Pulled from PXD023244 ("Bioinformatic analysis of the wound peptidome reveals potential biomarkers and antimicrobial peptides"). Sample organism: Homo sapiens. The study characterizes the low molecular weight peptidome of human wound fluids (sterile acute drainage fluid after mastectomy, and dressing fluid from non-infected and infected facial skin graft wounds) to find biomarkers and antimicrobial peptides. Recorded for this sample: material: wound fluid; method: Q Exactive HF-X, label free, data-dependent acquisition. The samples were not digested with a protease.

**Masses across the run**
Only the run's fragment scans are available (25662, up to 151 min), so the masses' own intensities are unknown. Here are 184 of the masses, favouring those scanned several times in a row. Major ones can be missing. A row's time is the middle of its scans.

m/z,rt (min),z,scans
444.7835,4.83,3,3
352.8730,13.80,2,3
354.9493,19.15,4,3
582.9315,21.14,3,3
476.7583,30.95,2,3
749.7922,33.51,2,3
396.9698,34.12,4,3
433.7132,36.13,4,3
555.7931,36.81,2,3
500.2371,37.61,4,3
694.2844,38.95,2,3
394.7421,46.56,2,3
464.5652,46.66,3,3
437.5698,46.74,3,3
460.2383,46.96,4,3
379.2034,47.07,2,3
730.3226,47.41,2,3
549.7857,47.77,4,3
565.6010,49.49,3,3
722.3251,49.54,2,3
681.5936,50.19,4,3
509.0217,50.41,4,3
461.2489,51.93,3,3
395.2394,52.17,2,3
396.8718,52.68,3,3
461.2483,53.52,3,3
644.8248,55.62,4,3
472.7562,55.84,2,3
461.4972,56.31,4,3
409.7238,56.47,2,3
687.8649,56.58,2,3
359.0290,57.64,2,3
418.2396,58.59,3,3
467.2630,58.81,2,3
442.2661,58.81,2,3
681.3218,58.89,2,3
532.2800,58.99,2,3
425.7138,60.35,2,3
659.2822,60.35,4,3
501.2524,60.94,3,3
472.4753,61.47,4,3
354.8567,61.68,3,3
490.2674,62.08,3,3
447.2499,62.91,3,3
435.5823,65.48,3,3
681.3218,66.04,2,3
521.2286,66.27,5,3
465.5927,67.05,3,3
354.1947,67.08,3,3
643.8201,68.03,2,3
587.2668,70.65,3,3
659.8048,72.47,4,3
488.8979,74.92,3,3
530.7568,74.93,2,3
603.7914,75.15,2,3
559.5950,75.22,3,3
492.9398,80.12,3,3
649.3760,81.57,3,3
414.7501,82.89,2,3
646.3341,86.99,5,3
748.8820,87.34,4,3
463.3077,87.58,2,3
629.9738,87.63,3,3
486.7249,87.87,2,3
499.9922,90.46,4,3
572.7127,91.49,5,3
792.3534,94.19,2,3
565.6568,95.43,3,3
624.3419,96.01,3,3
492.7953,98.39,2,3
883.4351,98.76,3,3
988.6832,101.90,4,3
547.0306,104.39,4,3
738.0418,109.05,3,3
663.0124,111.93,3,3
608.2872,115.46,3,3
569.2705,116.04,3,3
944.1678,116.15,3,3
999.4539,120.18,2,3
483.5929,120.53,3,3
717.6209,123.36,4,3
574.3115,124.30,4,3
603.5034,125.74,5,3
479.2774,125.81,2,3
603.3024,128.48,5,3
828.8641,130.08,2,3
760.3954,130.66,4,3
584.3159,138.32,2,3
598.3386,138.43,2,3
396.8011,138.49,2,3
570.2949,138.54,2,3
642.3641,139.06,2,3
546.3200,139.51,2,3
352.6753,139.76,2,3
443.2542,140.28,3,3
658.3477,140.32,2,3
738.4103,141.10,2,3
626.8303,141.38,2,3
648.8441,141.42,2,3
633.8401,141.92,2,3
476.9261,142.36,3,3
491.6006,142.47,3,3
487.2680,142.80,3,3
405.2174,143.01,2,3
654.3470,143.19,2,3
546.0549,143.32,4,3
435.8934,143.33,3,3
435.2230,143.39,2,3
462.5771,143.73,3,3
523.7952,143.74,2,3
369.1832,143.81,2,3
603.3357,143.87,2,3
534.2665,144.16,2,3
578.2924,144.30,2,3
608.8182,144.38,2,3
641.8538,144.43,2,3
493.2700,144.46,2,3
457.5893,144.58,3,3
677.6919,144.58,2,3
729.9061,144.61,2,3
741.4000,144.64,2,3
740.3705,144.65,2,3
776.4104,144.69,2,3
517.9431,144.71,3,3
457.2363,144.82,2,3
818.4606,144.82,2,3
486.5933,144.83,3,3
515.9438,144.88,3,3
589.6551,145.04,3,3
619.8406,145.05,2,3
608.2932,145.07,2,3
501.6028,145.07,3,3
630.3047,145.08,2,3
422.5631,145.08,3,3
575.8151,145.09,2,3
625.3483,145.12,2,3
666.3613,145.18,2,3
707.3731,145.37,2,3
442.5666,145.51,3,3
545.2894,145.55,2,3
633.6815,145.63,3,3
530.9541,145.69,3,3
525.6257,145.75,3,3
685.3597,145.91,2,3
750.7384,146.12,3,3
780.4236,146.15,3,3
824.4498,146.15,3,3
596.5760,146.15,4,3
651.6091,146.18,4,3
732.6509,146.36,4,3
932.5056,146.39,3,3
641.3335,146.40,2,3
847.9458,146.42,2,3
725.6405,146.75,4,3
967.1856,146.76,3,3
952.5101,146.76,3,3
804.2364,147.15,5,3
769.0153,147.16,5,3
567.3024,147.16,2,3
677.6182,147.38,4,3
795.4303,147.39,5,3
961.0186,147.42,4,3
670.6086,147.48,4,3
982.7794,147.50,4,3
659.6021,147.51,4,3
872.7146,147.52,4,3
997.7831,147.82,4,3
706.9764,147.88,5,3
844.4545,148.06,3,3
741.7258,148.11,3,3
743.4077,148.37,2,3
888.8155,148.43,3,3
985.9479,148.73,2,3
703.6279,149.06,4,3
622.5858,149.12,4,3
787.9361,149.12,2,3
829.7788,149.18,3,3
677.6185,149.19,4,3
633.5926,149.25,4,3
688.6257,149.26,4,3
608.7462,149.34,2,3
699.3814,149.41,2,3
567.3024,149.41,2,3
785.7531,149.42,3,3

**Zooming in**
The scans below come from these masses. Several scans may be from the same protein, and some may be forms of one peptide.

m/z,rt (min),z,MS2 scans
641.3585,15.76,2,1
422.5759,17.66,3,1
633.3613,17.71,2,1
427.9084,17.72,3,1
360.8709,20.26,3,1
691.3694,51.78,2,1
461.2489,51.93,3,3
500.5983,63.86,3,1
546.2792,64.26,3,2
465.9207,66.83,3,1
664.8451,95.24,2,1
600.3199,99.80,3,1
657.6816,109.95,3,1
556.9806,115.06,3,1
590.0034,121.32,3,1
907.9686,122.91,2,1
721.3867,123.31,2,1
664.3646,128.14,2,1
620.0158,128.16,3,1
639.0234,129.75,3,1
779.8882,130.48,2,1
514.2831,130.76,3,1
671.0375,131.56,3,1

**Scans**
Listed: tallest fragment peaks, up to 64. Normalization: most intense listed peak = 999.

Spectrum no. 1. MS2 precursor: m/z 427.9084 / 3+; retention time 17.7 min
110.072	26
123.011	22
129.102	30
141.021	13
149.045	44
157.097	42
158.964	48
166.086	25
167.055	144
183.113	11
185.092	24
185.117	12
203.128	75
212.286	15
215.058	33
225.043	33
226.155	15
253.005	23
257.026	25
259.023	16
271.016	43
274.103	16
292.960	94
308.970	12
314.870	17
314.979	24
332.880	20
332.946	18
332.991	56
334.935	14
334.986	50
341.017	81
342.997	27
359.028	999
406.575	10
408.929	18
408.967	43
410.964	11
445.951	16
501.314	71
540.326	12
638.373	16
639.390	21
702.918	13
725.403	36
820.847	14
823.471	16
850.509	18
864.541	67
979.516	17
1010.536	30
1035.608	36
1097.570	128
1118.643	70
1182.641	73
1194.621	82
Peak identities: [(540.33, "y5"), (639.39, "y6"), (864.54, "y8"), (1035.61, "y10"), (1182.64, "y11"), (129.10, "y1-H2O"), (1118.64, "y11-CH4SO"), (183.11, "b2-CH4SO"), (406.58, "precursor-CH4SO+++"), (110.07, "Imm-H")]
Rank 1: VM(+15.99)GNPKVKAHGK (90%)

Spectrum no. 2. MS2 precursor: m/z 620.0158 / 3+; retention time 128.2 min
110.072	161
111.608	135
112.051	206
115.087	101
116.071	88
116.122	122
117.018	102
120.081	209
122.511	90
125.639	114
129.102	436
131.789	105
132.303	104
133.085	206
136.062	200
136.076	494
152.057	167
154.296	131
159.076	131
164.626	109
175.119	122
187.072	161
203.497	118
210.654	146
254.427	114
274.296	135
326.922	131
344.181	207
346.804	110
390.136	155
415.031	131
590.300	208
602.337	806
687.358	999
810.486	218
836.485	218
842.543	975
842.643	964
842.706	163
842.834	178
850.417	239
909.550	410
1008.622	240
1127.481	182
Peak identities: [(175.12, "y1"), (590.30, "y4"), (687.36, "y5"), (344.18, "y5++"), (850.42, "y6"), (836.49, "y14++"), (187.07, "b2"), (810.49, "b8"), (909.55, "b9"), (1008.62, "b10"), (159.08, "a2"), (136.08, "Imm-Y")]
Rank 1: GEALGRLLVVYPWTQR (90%)

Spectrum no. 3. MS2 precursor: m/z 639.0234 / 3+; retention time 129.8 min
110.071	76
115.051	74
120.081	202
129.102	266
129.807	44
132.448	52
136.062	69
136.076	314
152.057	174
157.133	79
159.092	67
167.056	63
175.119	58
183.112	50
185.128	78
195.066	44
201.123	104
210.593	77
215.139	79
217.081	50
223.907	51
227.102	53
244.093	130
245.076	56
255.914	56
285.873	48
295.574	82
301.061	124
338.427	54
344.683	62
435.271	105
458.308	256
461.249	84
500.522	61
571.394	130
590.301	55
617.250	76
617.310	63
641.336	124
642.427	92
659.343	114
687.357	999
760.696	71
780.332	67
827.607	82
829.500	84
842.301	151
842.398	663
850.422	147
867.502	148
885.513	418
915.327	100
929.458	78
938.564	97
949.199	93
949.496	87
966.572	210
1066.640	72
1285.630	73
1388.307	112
Against scan 2, this peptide measures about 57.02 Da heavier. Shared peaks include scan 2's y1, y4, y5 and y6. Moved by the same mass: scan 2's b2 to 244.09 (b3 here), b8 to 867.50 (b9 here), b9 to 966.57 (b10 here).
Peak identities: [(175.12, "y1"), (590.30, "y4"), (687.36, "y5"), (850.42, "y6"), (949.50, "y7"), (115.05, "b2"), (244.09, "b3"), (641.34, "b7"), (867.50, "b9"), (966.57, "b10"), (136.08, "Imm-Y"), (159.09, "Imm-W")]
Rank 1: GGEALGRLLVVYPWTQR (99%)

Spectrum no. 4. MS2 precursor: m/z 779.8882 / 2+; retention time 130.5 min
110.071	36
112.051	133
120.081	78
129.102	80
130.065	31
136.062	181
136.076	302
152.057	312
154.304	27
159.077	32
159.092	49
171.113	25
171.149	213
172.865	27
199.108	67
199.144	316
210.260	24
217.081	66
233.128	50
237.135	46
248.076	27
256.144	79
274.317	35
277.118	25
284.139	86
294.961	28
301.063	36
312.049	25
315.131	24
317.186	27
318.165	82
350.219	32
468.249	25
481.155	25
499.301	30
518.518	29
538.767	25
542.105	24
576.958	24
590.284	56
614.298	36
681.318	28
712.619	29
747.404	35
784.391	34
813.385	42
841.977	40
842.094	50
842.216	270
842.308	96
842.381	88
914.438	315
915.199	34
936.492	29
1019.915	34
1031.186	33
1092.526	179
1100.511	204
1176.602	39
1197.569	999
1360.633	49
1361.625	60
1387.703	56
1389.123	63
Peak identities: [(813.39, "y6"), (914.44, "y7"), (1100.51, "y8"), (1197.57, "y9"), (1360.63, "y10"), (199.14, "b2"), (217.08, "y2-H2O"), (590.28, "y9-H2O++"), (171.15, "a2"), (256.14, "PW-CO internal"), (277.12, "FE internal"), (284.14, "PW internal"), (120.08, "Imm-F"), (136.08, "Imm-Y"), (159.09, "Imm-W"), (1361.63, "y10 isotope")]
Rank 1: VVYPWTQRFFES (90%)

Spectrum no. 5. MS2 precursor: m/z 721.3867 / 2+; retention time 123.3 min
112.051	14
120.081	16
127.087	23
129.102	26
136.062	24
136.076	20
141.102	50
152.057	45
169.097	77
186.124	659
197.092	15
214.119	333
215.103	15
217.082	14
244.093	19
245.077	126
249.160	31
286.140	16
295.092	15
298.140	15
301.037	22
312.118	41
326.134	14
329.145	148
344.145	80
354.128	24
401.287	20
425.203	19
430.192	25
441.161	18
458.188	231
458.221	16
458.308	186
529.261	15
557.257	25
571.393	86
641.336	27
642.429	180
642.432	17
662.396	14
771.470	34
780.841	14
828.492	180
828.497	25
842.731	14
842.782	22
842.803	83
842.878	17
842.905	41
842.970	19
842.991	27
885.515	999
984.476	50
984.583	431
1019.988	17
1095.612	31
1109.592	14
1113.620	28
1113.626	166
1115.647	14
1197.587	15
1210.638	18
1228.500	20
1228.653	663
Peak identities: [(401.29, "y3"), (458.31, "y4"), (571.39, "y5"), (642.43, "y6"), (771.47, "y7"), (828.49, "y8"), (885.52, "y9"), (984.58, "y10"), (1113.63, "y11"), (1228.65, "y12"), (214.12, "b2"), (329.15, "b3"), (458.19, "b4"), (557.26, "b5"), (1197.59, "b12"), (1095.61, "y11-H2O"), (1210.64, "y12-H2O"), (197.09, "b2-NH3"), (312.12, "b3-NH3"), (441.16, "b4-NH3"), (186.12, "a2"), (430.19, "a4"), (529.26, "a5"), (215.10, "VD internal"), (217.08, "DE-CO internal"), (244.09, "GGE internal"), (245.08, "DE internal"), (286.14, "EVG internal"), (326.13, "VDE-H2O internal"), (344.15, "VDE internal")]
Rank 1: NVDEVGGEALGRLL (99%)

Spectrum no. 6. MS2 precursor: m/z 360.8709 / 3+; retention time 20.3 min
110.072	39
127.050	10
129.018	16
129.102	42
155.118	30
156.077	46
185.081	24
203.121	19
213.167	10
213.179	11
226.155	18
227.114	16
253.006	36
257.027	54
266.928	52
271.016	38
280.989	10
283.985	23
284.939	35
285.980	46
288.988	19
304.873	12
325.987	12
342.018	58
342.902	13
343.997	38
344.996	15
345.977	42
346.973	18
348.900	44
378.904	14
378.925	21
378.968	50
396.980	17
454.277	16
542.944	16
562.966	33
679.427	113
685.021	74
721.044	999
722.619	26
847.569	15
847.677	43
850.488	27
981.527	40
Peak identities: [(156.08, "y1"), (227.11, "y2"), (454.28, "y4"), (679.43, "y6"), (850.49, "y8"), (981.53, "y9"), (203.12, "a2"), (110.07, "Imm-H")]
Rank 1: VMGNPKVKAH (90%)

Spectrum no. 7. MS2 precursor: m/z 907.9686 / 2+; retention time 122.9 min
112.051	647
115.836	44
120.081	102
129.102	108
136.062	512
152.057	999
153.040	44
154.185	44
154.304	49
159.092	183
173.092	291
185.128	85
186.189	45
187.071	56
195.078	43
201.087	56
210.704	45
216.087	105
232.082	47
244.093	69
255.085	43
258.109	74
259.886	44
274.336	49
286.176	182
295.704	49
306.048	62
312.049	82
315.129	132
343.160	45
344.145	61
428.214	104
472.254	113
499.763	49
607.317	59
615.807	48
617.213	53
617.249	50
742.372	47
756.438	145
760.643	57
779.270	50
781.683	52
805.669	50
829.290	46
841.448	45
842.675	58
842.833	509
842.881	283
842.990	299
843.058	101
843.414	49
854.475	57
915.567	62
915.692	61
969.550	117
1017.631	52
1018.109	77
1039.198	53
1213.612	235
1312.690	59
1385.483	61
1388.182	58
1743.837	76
Peak identities: [(173.09, "b2"), (286.18, "b3"), (472.25, "b4"), (756.44, "b7"), (969.55, "b9"), (1213.61, "b11"), (607.32, "b11++"), (1312.69, "b12"), (428.21, "y5-H2O"), (159.09, "Imm-W")]
Rank 1: TALWGKVNVDEVGGEALG (90%)

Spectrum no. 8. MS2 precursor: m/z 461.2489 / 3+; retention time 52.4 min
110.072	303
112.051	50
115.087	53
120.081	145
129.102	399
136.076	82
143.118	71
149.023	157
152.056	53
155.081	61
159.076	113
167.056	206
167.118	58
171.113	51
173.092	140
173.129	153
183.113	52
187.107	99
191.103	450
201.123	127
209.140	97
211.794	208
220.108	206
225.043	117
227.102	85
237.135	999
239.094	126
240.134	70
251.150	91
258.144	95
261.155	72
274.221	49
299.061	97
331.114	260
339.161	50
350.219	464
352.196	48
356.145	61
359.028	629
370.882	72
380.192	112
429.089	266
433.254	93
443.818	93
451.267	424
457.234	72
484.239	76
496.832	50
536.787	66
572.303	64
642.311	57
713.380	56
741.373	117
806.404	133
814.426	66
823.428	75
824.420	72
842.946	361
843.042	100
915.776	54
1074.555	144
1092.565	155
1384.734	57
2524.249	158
Peak identities: [(191.10, "y2"), (237.14, "b2"), (350.22, "b3"), (451.27, "b4"), (806.40, "b7"), (1092.57, "b10"), (173.09, "y2-H2O"), (457.23, "y9-H2O++"), (433.25, "b4-H2O"), (1074.56, "b10-H2O"), (209.14, "a2"), (240.13, "SAV-H2O internal"), (258.14, "SAV internal"), (352.20, "HLT internal"), (356.15, "PEE internal"), (484.24, "PEEK internal"), (642.31, "PEEKSA internal"), (110.07, "Imm-H")]
Rank 1: VHLTPEEKSAVTA (99%)

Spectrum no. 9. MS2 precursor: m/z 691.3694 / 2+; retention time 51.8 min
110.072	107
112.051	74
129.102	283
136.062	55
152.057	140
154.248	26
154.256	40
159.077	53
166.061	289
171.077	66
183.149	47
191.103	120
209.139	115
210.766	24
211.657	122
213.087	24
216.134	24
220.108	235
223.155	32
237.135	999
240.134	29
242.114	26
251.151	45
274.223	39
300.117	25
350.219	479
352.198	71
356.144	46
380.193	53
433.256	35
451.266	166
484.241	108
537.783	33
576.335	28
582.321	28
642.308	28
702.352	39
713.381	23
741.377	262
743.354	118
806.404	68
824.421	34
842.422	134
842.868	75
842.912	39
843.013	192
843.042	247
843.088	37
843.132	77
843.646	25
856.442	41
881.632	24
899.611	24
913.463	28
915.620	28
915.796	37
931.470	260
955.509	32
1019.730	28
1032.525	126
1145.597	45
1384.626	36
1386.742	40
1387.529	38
Same neutral mass as scan 8, in a different charge state. The peaks in common include that scan's b2, b3, b4, b7 and y2.
Peak identities: [(191.10, "y2"), (576.34, "y6"), (931.47, "y9"), (1032.53, "y10"), (1145.60, "y11"), (237.14, "b2"), (350.22, "b3"), (451.27, "b4"), (806.40, "b7"), (913.46, "y9-H2O"), (433.26, "b4-H2O"), (537.78, "b10-H2O++"), (209.14, "a2"), (159.08, "SA internal"), (216.13, "KS internal"), (223.16, "HL-CO internal"), (251.15, "HL internal"), (352.20, "HLT internal"), (356.14, "PEE internal"), (484.24, "PEEK internal"), (642.31, "PEEKSA internal"), (110.07, "Imm-H")]
Rank 1: VHLTPEEKSAVTA (90%)

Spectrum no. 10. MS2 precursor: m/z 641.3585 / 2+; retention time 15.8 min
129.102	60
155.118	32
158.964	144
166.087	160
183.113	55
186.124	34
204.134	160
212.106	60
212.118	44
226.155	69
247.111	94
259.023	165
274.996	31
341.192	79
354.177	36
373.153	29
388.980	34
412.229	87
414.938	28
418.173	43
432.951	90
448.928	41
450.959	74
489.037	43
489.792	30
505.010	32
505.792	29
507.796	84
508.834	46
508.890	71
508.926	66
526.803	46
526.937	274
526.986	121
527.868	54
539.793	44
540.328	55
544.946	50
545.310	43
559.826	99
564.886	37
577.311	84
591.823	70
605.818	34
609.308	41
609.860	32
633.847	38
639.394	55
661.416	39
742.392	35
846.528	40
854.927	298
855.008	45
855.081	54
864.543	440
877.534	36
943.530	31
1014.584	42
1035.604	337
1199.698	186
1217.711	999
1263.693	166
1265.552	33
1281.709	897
Same neutral mass as scan 1, at another charge, but 2 min earlier. Recurring here: that scan's y5, y6, y8 and y10.
Peak identities: [(204.13, "y2"), (341.19, "y3"), (412.23, "y4"), (540.33, "y5"), (639.39, "y6"), (864.54, "y8"), (489.79, "y9++"), (1035.60, "y10"), (591.82, "y11++"), (247.11, "b2"), (418.17, "b4"), (742.39, "b7"), (539.79, "b10++"), (129.10, "y1-H2O"), (186.12, "y2-H2O"), (559.83, "y11-CH4SO++"), (183.11, "b2-CH4SO"), (354.18, "b4-CH4SO"), (1014.58, "b10-CH4SO"), (1281.71, "precursor"), (661.42, "PKVKAH internal")]
Rank 1: VM(+15.99)GNPKVKAHGK (99%)

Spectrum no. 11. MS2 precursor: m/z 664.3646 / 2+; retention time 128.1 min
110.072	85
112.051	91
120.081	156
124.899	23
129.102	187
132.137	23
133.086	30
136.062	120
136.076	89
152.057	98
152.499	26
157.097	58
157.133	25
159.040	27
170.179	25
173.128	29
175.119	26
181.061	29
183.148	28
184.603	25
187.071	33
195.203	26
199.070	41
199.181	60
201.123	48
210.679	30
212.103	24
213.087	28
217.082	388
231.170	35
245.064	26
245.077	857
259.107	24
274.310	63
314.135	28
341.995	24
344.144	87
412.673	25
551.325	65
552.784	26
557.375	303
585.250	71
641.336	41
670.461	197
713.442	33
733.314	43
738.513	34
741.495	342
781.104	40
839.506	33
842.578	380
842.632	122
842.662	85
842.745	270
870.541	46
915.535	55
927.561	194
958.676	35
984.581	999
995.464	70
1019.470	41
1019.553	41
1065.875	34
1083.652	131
Peak identities: [(231.17, "y2"), (557.38, "y5"), (670.46, "y6"), (741.50, "y7"), (870.54, "y8"), (927.56, "y9"), (984.58, "y10"), (1083.65, "y11"), (245.08, "b2"), (344.14, "b3"), (217.08, "a2"), (129.10, "VG-CO internal"), (157.10, "VG internal"), (187.07, "GE internal")]
Rank 1: DEVGGEALGRLLV (99%)

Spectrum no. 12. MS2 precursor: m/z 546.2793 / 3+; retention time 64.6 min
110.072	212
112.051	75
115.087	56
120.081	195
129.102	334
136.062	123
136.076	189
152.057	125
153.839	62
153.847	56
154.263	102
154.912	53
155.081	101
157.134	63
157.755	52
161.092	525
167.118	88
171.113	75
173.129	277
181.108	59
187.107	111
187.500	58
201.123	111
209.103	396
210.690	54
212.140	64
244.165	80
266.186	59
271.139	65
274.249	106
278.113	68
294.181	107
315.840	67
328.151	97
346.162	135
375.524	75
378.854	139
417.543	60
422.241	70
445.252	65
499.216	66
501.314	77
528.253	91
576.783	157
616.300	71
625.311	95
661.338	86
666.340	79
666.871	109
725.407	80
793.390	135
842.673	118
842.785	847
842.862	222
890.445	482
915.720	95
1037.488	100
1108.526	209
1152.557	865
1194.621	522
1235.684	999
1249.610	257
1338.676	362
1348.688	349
Peak identities: [(161.09, "y2"), (209.10, "b2"), (346.16, "b3"), (528.25, "b9++"), (1152.56, "b10"), (576.78, "b10++"), (1249.61, "b11"), (625.31, "b11++"), (1348.69, "b12"), (271.14, "y3-H2O"), (666.34, "y7-NH3"), (328.15, "b3-H2O"), (1037.49, "b9-H2O"), (616.30, "b11-H2O++"), (181.11, "a2"), (294.18, "PPV internal"), (422.24, "PPVQ internal"), (110.07, "Imm-H"), (120.08, "Imm-F")]
Rank 1: AHHFGKEFTPPVQAA (99%)

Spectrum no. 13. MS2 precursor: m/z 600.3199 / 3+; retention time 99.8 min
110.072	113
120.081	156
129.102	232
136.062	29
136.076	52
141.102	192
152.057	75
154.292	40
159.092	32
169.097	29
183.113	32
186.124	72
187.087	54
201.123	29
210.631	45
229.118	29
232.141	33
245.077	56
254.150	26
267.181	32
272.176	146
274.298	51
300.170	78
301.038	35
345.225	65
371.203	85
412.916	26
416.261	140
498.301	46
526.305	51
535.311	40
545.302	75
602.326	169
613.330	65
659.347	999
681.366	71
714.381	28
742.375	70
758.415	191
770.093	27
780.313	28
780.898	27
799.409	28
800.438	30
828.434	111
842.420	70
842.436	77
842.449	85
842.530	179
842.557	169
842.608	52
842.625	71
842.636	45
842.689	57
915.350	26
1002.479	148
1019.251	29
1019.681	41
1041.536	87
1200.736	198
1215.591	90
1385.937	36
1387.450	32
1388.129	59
Peak identities: [(232.14, "y2"), (345.23, "y3"), (416.26, "y4"), (545.30, "y5"), (602.33, "y6"), (659.35, "y7"), (758.42, "y8"), (1002.48, "y10"), (1215.59, "y12"), (300.17, "b2"), (1041.54, "b9"), (681.37, "b6-NH3"), (272.18, "a2"), (186.12, "GK internal"), (201.12, "EV-CO internal"), (229.12, "EV internal"), (245.08, "DE internal"), (159.09, "Imm-W")]
Rank 1: LWGKVNVDEVGGEALGR (99%)

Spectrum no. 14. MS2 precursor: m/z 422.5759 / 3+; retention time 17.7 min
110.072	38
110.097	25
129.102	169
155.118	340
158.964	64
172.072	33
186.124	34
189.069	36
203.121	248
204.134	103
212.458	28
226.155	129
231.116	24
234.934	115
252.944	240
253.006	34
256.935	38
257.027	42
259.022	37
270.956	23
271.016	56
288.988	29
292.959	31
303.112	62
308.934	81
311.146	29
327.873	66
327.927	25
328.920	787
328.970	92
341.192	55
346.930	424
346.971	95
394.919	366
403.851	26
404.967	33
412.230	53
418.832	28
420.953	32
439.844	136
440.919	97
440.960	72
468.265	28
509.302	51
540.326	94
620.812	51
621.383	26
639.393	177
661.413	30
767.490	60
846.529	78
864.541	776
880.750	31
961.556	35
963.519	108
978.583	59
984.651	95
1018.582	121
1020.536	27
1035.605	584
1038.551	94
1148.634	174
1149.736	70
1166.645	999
Against scan 10, this peptide measures about 16.00 Da lighter. Shared peaks include scan 10's y2, y3, y4, y5, y6, y8 and y10. Shifted by that mass: scan 10's b2 to 231.12.
Peak identities: [(204.13, "y2"), (341.19, "y3"), (412.23, "y4"), (540.33, "y5"), (639.39, "y6"), (767.49, "y7"), (864.54, "y8"), (978.58, "y9"), (1035.61, "y10"), (1166.65, "y11"), (231.12, "b2"), (129.10, "y1-H2O"), (186.12, "y2-H2O"), (961.56, "y9-NH3"), (1018.58, "y10-NH3"), (203.12, "a2"), (172.07, "GN internal"), (189.07, "MG internal"), (226.16, "PK internal"), (303.11, "MGN internal"), (661.41, "PKVKAH internal"), (110.07, "Imm-H")]
Rank 1: VMGNPKVKAHGK (99%)

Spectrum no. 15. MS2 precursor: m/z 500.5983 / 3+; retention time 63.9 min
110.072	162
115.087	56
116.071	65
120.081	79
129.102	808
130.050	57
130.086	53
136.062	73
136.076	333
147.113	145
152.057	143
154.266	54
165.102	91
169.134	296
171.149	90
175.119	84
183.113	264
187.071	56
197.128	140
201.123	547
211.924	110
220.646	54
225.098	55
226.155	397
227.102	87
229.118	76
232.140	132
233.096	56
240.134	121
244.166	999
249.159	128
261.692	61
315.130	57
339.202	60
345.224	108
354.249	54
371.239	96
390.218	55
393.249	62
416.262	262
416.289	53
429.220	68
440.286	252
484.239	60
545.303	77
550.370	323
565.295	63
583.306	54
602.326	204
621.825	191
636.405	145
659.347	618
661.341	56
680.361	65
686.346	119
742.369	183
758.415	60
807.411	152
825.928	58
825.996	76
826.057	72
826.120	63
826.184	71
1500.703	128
Relative to scan 13, this peptide measures about 299.16 Da lighter. The peaks in common include that scan's y2, y3, y4, y5, y6, y7 and y8. Shifted by that mass: scan 13's b9 to 742.37 (b7 here).
Peak identities: [(175.12, "y1"), (232.14, "y2"), (345.22, "y3"), (416.26, "y4"), (545.30, "y5"), (602.33, "y6"), (659.35, "y7"), (758.42, "y8"), (742.37, "b7")]
Rank 1: GKVNVDEVGGEALGR (99%)

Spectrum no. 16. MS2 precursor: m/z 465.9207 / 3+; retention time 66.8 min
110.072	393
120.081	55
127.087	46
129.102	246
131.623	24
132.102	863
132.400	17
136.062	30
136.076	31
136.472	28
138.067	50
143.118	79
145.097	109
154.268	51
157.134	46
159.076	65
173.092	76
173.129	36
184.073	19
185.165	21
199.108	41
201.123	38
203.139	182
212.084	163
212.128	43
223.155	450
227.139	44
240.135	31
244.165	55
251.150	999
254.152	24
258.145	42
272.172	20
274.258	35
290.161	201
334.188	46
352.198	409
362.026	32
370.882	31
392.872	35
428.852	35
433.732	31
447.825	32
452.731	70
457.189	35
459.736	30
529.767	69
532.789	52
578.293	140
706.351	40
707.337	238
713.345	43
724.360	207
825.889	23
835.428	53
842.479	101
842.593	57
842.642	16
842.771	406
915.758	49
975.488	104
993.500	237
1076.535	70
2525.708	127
Peak identities: [(132.10, "y1"), (203.14, "y2"), (251.15, "b2"), (352.20, "b3"), (578.29, "b5"), (707.34, "b6"), (835.43, "b7"), (993.50, "b9"), (334.19, "b3-H2O"), (452.73, "b8-H2O++"), (975.49, "b9-H2O"), (223.16, "a2"), (145.10, "TA-CO internal"), (159.08, "SA internal"), (173.09, "TA internal"), (173.13, "VT-CO internal"), (199.11, "TP internal"), (201.12, "VT internal"), (240.14, "EK-H2O internal"), (258.15, "EK internal"), (110.07, "Imm-H")]
Rank 1: HLTPEEKSAVTAL (99%)

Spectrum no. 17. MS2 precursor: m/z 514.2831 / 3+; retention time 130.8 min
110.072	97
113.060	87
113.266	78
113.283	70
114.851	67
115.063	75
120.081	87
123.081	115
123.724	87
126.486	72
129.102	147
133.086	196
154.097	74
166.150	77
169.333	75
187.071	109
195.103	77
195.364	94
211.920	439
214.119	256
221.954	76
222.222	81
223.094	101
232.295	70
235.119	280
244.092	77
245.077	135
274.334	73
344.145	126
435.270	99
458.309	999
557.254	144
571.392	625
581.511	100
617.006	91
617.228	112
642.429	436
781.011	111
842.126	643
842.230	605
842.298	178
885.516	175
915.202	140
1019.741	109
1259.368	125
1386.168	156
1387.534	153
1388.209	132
Compared with scan 5, this peptide measures about 99.07 Da heavier. The peaks in common include scan 5's y4, y5, y6 and y9. Moved by the same mass: scan 5's b4 to 557.25 (b5 here).
Peak identities: [(458.31, "y4"), (571.39, "y5"), (642.43, "y6"), (885.52, "y9"), (214.12, "b2"), (557.25, "b5"), (244.09, "GGE internal"), (344.15, "VDE internal")]
Rank 1: VNVDEVGGEALGRLL (90%)

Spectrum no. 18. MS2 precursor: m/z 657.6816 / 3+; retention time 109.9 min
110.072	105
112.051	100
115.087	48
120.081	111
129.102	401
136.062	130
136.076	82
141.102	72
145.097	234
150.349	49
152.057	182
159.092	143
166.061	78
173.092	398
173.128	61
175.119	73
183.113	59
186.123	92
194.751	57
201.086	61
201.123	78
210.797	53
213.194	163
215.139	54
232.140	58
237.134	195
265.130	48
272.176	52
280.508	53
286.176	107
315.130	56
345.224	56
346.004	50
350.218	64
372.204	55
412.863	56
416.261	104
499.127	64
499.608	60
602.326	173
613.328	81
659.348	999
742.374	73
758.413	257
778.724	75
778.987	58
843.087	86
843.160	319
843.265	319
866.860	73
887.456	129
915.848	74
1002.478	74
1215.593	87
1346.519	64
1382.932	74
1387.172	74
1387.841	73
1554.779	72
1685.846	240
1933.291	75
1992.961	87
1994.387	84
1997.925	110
Against scan 13, this peptide measures about 172.09 Da heavier. Recurring here: scan 13's y2, y3, y4, y6, y7, y8, y10 and y12.
Peak identities: [(175.12, "y1"), (232.14, "y2"), (345.22, "y3"), (416.26, "y4"), (602.33, "y6"), (659.35, "y7"), (758.41, "y8"), (887.46, "y9"), (1002.48, "y10"), (1215.59, "y12"), (1685.85, "y16"), (173.09, "b2"), (286.18, "b3"), (145.10, "a2"), (186.12, "GK internal"), (201.09, "EA internal"), (315.13, "GGEA internal"), (372.20, "WGK internal"), (159.09, "Imm-W")]
Rank 1: TALWGKVNVDEVGGEALGR (99%)

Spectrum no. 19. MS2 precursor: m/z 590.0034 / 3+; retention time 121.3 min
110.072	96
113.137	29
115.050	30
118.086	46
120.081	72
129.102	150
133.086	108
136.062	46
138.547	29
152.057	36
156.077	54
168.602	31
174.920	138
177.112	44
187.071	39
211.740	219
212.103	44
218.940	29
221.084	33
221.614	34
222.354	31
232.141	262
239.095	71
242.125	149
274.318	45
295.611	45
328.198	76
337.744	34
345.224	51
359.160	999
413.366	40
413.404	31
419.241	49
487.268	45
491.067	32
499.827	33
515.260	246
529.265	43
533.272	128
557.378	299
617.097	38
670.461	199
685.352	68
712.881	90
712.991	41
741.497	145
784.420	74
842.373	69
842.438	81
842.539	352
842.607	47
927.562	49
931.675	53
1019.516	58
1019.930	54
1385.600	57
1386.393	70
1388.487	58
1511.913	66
Against scan 11, the neutral mass is about 440.27 Da heavier. The peaks in common include scan 11's y5, y6, y7 and y9. Shifted by that mass: that scan's b2 to 685.35 (b6 here), b3 to 784.42 (b7 here).
Peak identities: [(118.09, "y1"), (557.38, "y5"), (670.46, "y6"), (741.50, "y7"), (927.56, "y9"), (685.35, "b6"), (784.42, "b7"), (712.88, "b14++")]
Rank 1: KVNVDEVGGEALGRLLV (99%)

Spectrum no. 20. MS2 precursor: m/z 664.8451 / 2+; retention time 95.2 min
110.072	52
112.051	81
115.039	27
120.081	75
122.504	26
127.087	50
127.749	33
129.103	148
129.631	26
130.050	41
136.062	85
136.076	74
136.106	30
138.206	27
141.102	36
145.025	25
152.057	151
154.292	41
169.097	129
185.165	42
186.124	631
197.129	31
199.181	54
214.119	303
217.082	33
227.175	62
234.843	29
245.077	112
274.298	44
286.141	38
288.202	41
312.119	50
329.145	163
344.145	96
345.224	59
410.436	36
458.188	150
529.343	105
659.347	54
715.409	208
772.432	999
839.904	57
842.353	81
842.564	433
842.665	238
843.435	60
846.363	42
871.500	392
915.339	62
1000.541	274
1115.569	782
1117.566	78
Against scan 5, this peptide measures about 113.08 Da lighter. Recurring here: scan 5's b2, b3 and b4. Shifted by that mass: scan 5's y3 to 288.20 (y2 here), y4 to 345.22 (y3 here), y6 to 529.34 (y5 here), y8 to 715.41 (y7 here), y9 to 772.43 (y8 here).
Peak identities: [(288.20, "y2"), (345.22, "y3"), (529.34, "y5"), (715.41, "y7"), (772.43, "y8"), (871.50, "y9"), (1000.54, "y10"), (1115.57, "y11"), (214.12, "b2"), (329.15, "b3"), (458.19, "b4"), (312.12, "b3-NH3"), (186.12, "a2"), (217.08, "DE-CO internal"), (245.08, "DE internal"), (286.14, "EVG internal"), (344.15, "VDE internal")]
Rank 1: NVDEVGGEALGRL (99%)

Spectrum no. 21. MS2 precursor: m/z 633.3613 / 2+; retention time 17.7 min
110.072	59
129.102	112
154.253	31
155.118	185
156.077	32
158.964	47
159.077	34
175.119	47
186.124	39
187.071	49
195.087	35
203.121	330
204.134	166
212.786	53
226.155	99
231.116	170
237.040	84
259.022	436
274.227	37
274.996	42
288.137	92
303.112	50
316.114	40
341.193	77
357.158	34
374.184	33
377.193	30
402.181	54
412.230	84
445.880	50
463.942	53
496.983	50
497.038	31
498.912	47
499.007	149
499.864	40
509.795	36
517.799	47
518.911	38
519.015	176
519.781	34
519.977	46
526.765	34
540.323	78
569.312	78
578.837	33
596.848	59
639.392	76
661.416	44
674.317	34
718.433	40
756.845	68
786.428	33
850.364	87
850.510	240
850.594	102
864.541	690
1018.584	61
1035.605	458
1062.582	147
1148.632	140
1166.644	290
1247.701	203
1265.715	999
Same neutral mass as scan 14, at another charge and at about the same time. The peaks in common include scan 14's y2, y3, y4, y5, y6, y8, y10 and y11.
Peak identities: [(204.13, "y2"), (341.19, "y3"), (412.23, "y4"), (540.32, "y5"), (639.39, "y6"), (864.54, "y8"), (1035.61, "y10"), (1166.64, "y11"), (231.12, "b2"), (288.14, "b3"), (402.18, "b4"), (1062.58, "b10"), (129.10, "y1-H2O"), (186.12, "y2-H2O"), (1018.58, "y10-NH3"), (509.80, "y10-NH3++"), (203.12, "a2"), (374.18, "a4"), (1265.72, "precursor"), (303.11, "MGN internal"), (661.42, "PKVKAH internal"), (110.07, "Imm-H")]
Rank 1: VMGNPKVKAHGK (99%)

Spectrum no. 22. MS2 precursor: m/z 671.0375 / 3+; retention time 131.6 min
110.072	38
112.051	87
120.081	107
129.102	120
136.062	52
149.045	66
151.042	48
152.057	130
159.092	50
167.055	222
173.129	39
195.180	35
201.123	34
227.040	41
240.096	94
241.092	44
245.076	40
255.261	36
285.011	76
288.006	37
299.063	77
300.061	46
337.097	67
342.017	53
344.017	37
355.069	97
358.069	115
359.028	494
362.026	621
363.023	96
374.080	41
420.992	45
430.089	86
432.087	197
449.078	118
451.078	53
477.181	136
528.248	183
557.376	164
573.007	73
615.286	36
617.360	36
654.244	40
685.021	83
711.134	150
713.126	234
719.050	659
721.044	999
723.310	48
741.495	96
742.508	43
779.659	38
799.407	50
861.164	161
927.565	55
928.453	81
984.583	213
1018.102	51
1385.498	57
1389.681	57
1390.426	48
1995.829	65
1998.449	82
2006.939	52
Against scan 19, the neutral mass is about 243.10 Da heavier. Recurring here: scan 19's y5, y7 and y9. Moved by the same mass: that scan's b6 to 928.45 (b8 here).
Peak identities: [(557.38, "y5"), (741.50, "y7"), (927.57, "y9"), (984.58, "y10"), (799.41, "b7"), (928.45, "b8"), (159.09, "Imm-W")]
Rank 1: WGKVNVDEVGGEALGRLLV (90%)

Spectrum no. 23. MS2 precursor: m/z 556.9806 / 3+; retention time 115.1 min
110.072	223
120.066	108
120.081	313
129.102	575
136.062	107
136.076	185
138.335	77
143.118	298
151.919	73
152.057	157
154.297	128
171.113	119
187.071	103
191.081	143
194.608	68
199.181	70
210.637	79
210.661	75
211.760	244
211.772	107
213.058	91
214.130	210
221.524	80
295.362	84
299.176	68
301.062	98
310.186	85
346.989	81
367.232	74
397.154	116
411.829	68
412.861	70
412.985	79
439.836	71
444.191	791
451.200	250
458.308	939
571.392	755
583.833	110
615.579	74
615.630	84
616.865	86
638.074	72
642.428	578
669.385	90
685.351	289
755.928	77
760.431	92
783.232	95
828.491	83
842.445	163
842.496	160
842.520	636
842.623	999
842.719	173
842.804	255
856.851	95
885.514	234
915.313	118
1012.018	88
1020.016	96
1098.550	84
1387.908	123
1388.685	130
Against scan 19, the neutral mass is about 99.07 Da lighter. The peaks in common include scan 19's b6. Shifted by that mass: that scan's y5 to 458.31 (y4 here), y6 to 571.39 (y5 here), y7 to 642.43 (y6 here), y9 to 828.49 (y8 here).
Peak identities: [(458.31, "y4"), (571.39, "y5"), (642.43, "y6"), (828.49, "y8"), (885.51, "y9"), (685.35, "b6"), (1098.55, "b11")]
Rank 1: KVNVDEVGGEALGRLL (90%)

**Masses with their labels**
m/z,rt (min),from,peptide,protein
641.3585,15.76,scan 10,VM(+15.99)GNPKVKAHGK,HBB (or a close relative)
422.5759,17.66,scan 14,VMGNPKVKAHGK,HBB (or a close relative)
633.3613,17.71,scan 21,VMGNPKVKAHGK,HBB (or a close relative)
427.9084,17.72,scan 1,VM(+15.99)GNPKVKAHGK,HBB (or a close relative)
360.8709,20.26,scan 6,VMGNPKVKAH,HBB (or a close relative)
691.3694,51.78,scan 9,VHLTPEEKSAVTA,HBB (or a close relative)
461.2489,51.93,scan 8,VHLTPEEKSAVTA,HBB (or a close relative)
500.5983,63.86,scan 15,GKVNVDEVGGEALGR,HBB (or a close relative)
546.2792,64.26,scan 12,AHHFGKEFTPPVQAA,HBB (or a close relative)
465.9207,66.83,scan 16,HLTPEEKSAVTAL,HBB (or a close relative)
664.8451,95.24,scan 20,NVDEVGGEALGRL,HBB (or a close relative)
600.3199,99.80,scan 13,LWGKVNVDEVGGEALGR,HBB (or a close relative)
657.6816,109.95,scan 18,TALWGKVNVDEVGGEALGR,HBB (or a close relative)
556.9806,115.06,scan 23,KVNVDEVGGEALGRLL,HBB (or a close relative)
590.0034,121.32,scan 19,KVNVDEVGGEALGRLLV,HBB (or a close relative)
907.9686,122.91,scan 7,TALWGKVNVDEVGGEALG,HBB (or a close relative)
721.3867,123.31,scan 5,NVDEVGGEALGRLL,HBB (or a close relative)
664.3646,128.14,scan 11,DEVGGEALGRLLV,HBB (or a close relative)
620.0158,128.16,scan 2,GEALGRLLVVYPWTQR,HBB (or a close relative)
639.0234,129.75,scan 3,GGEALGRLLVVYPWTQR,HBB (or a close relative)
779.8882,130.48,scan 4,VVYPWTQRFFES,HBB (or a close relative)
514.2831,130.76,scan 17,VNVDEVGGEALGRLL,HBB (or a close relative)
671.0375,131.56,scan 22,WGKVNVDEVGGEALGRLLV,HBB (or a close relative)

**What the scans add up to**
- Scans 1, 2, 3, 4, 5, 6, 7, 8, 9, 10, 11, 12, 13, 14, 15, 16, 17, 18, 19, 20, 21, 22 and 23: 19 peptides of Hemoglobin subunit beta (HBB, P68871). These scans cover residues 2-45, 55-66 and 116-130 of its 147 residues. 5 of the peptides could also come from a close relative.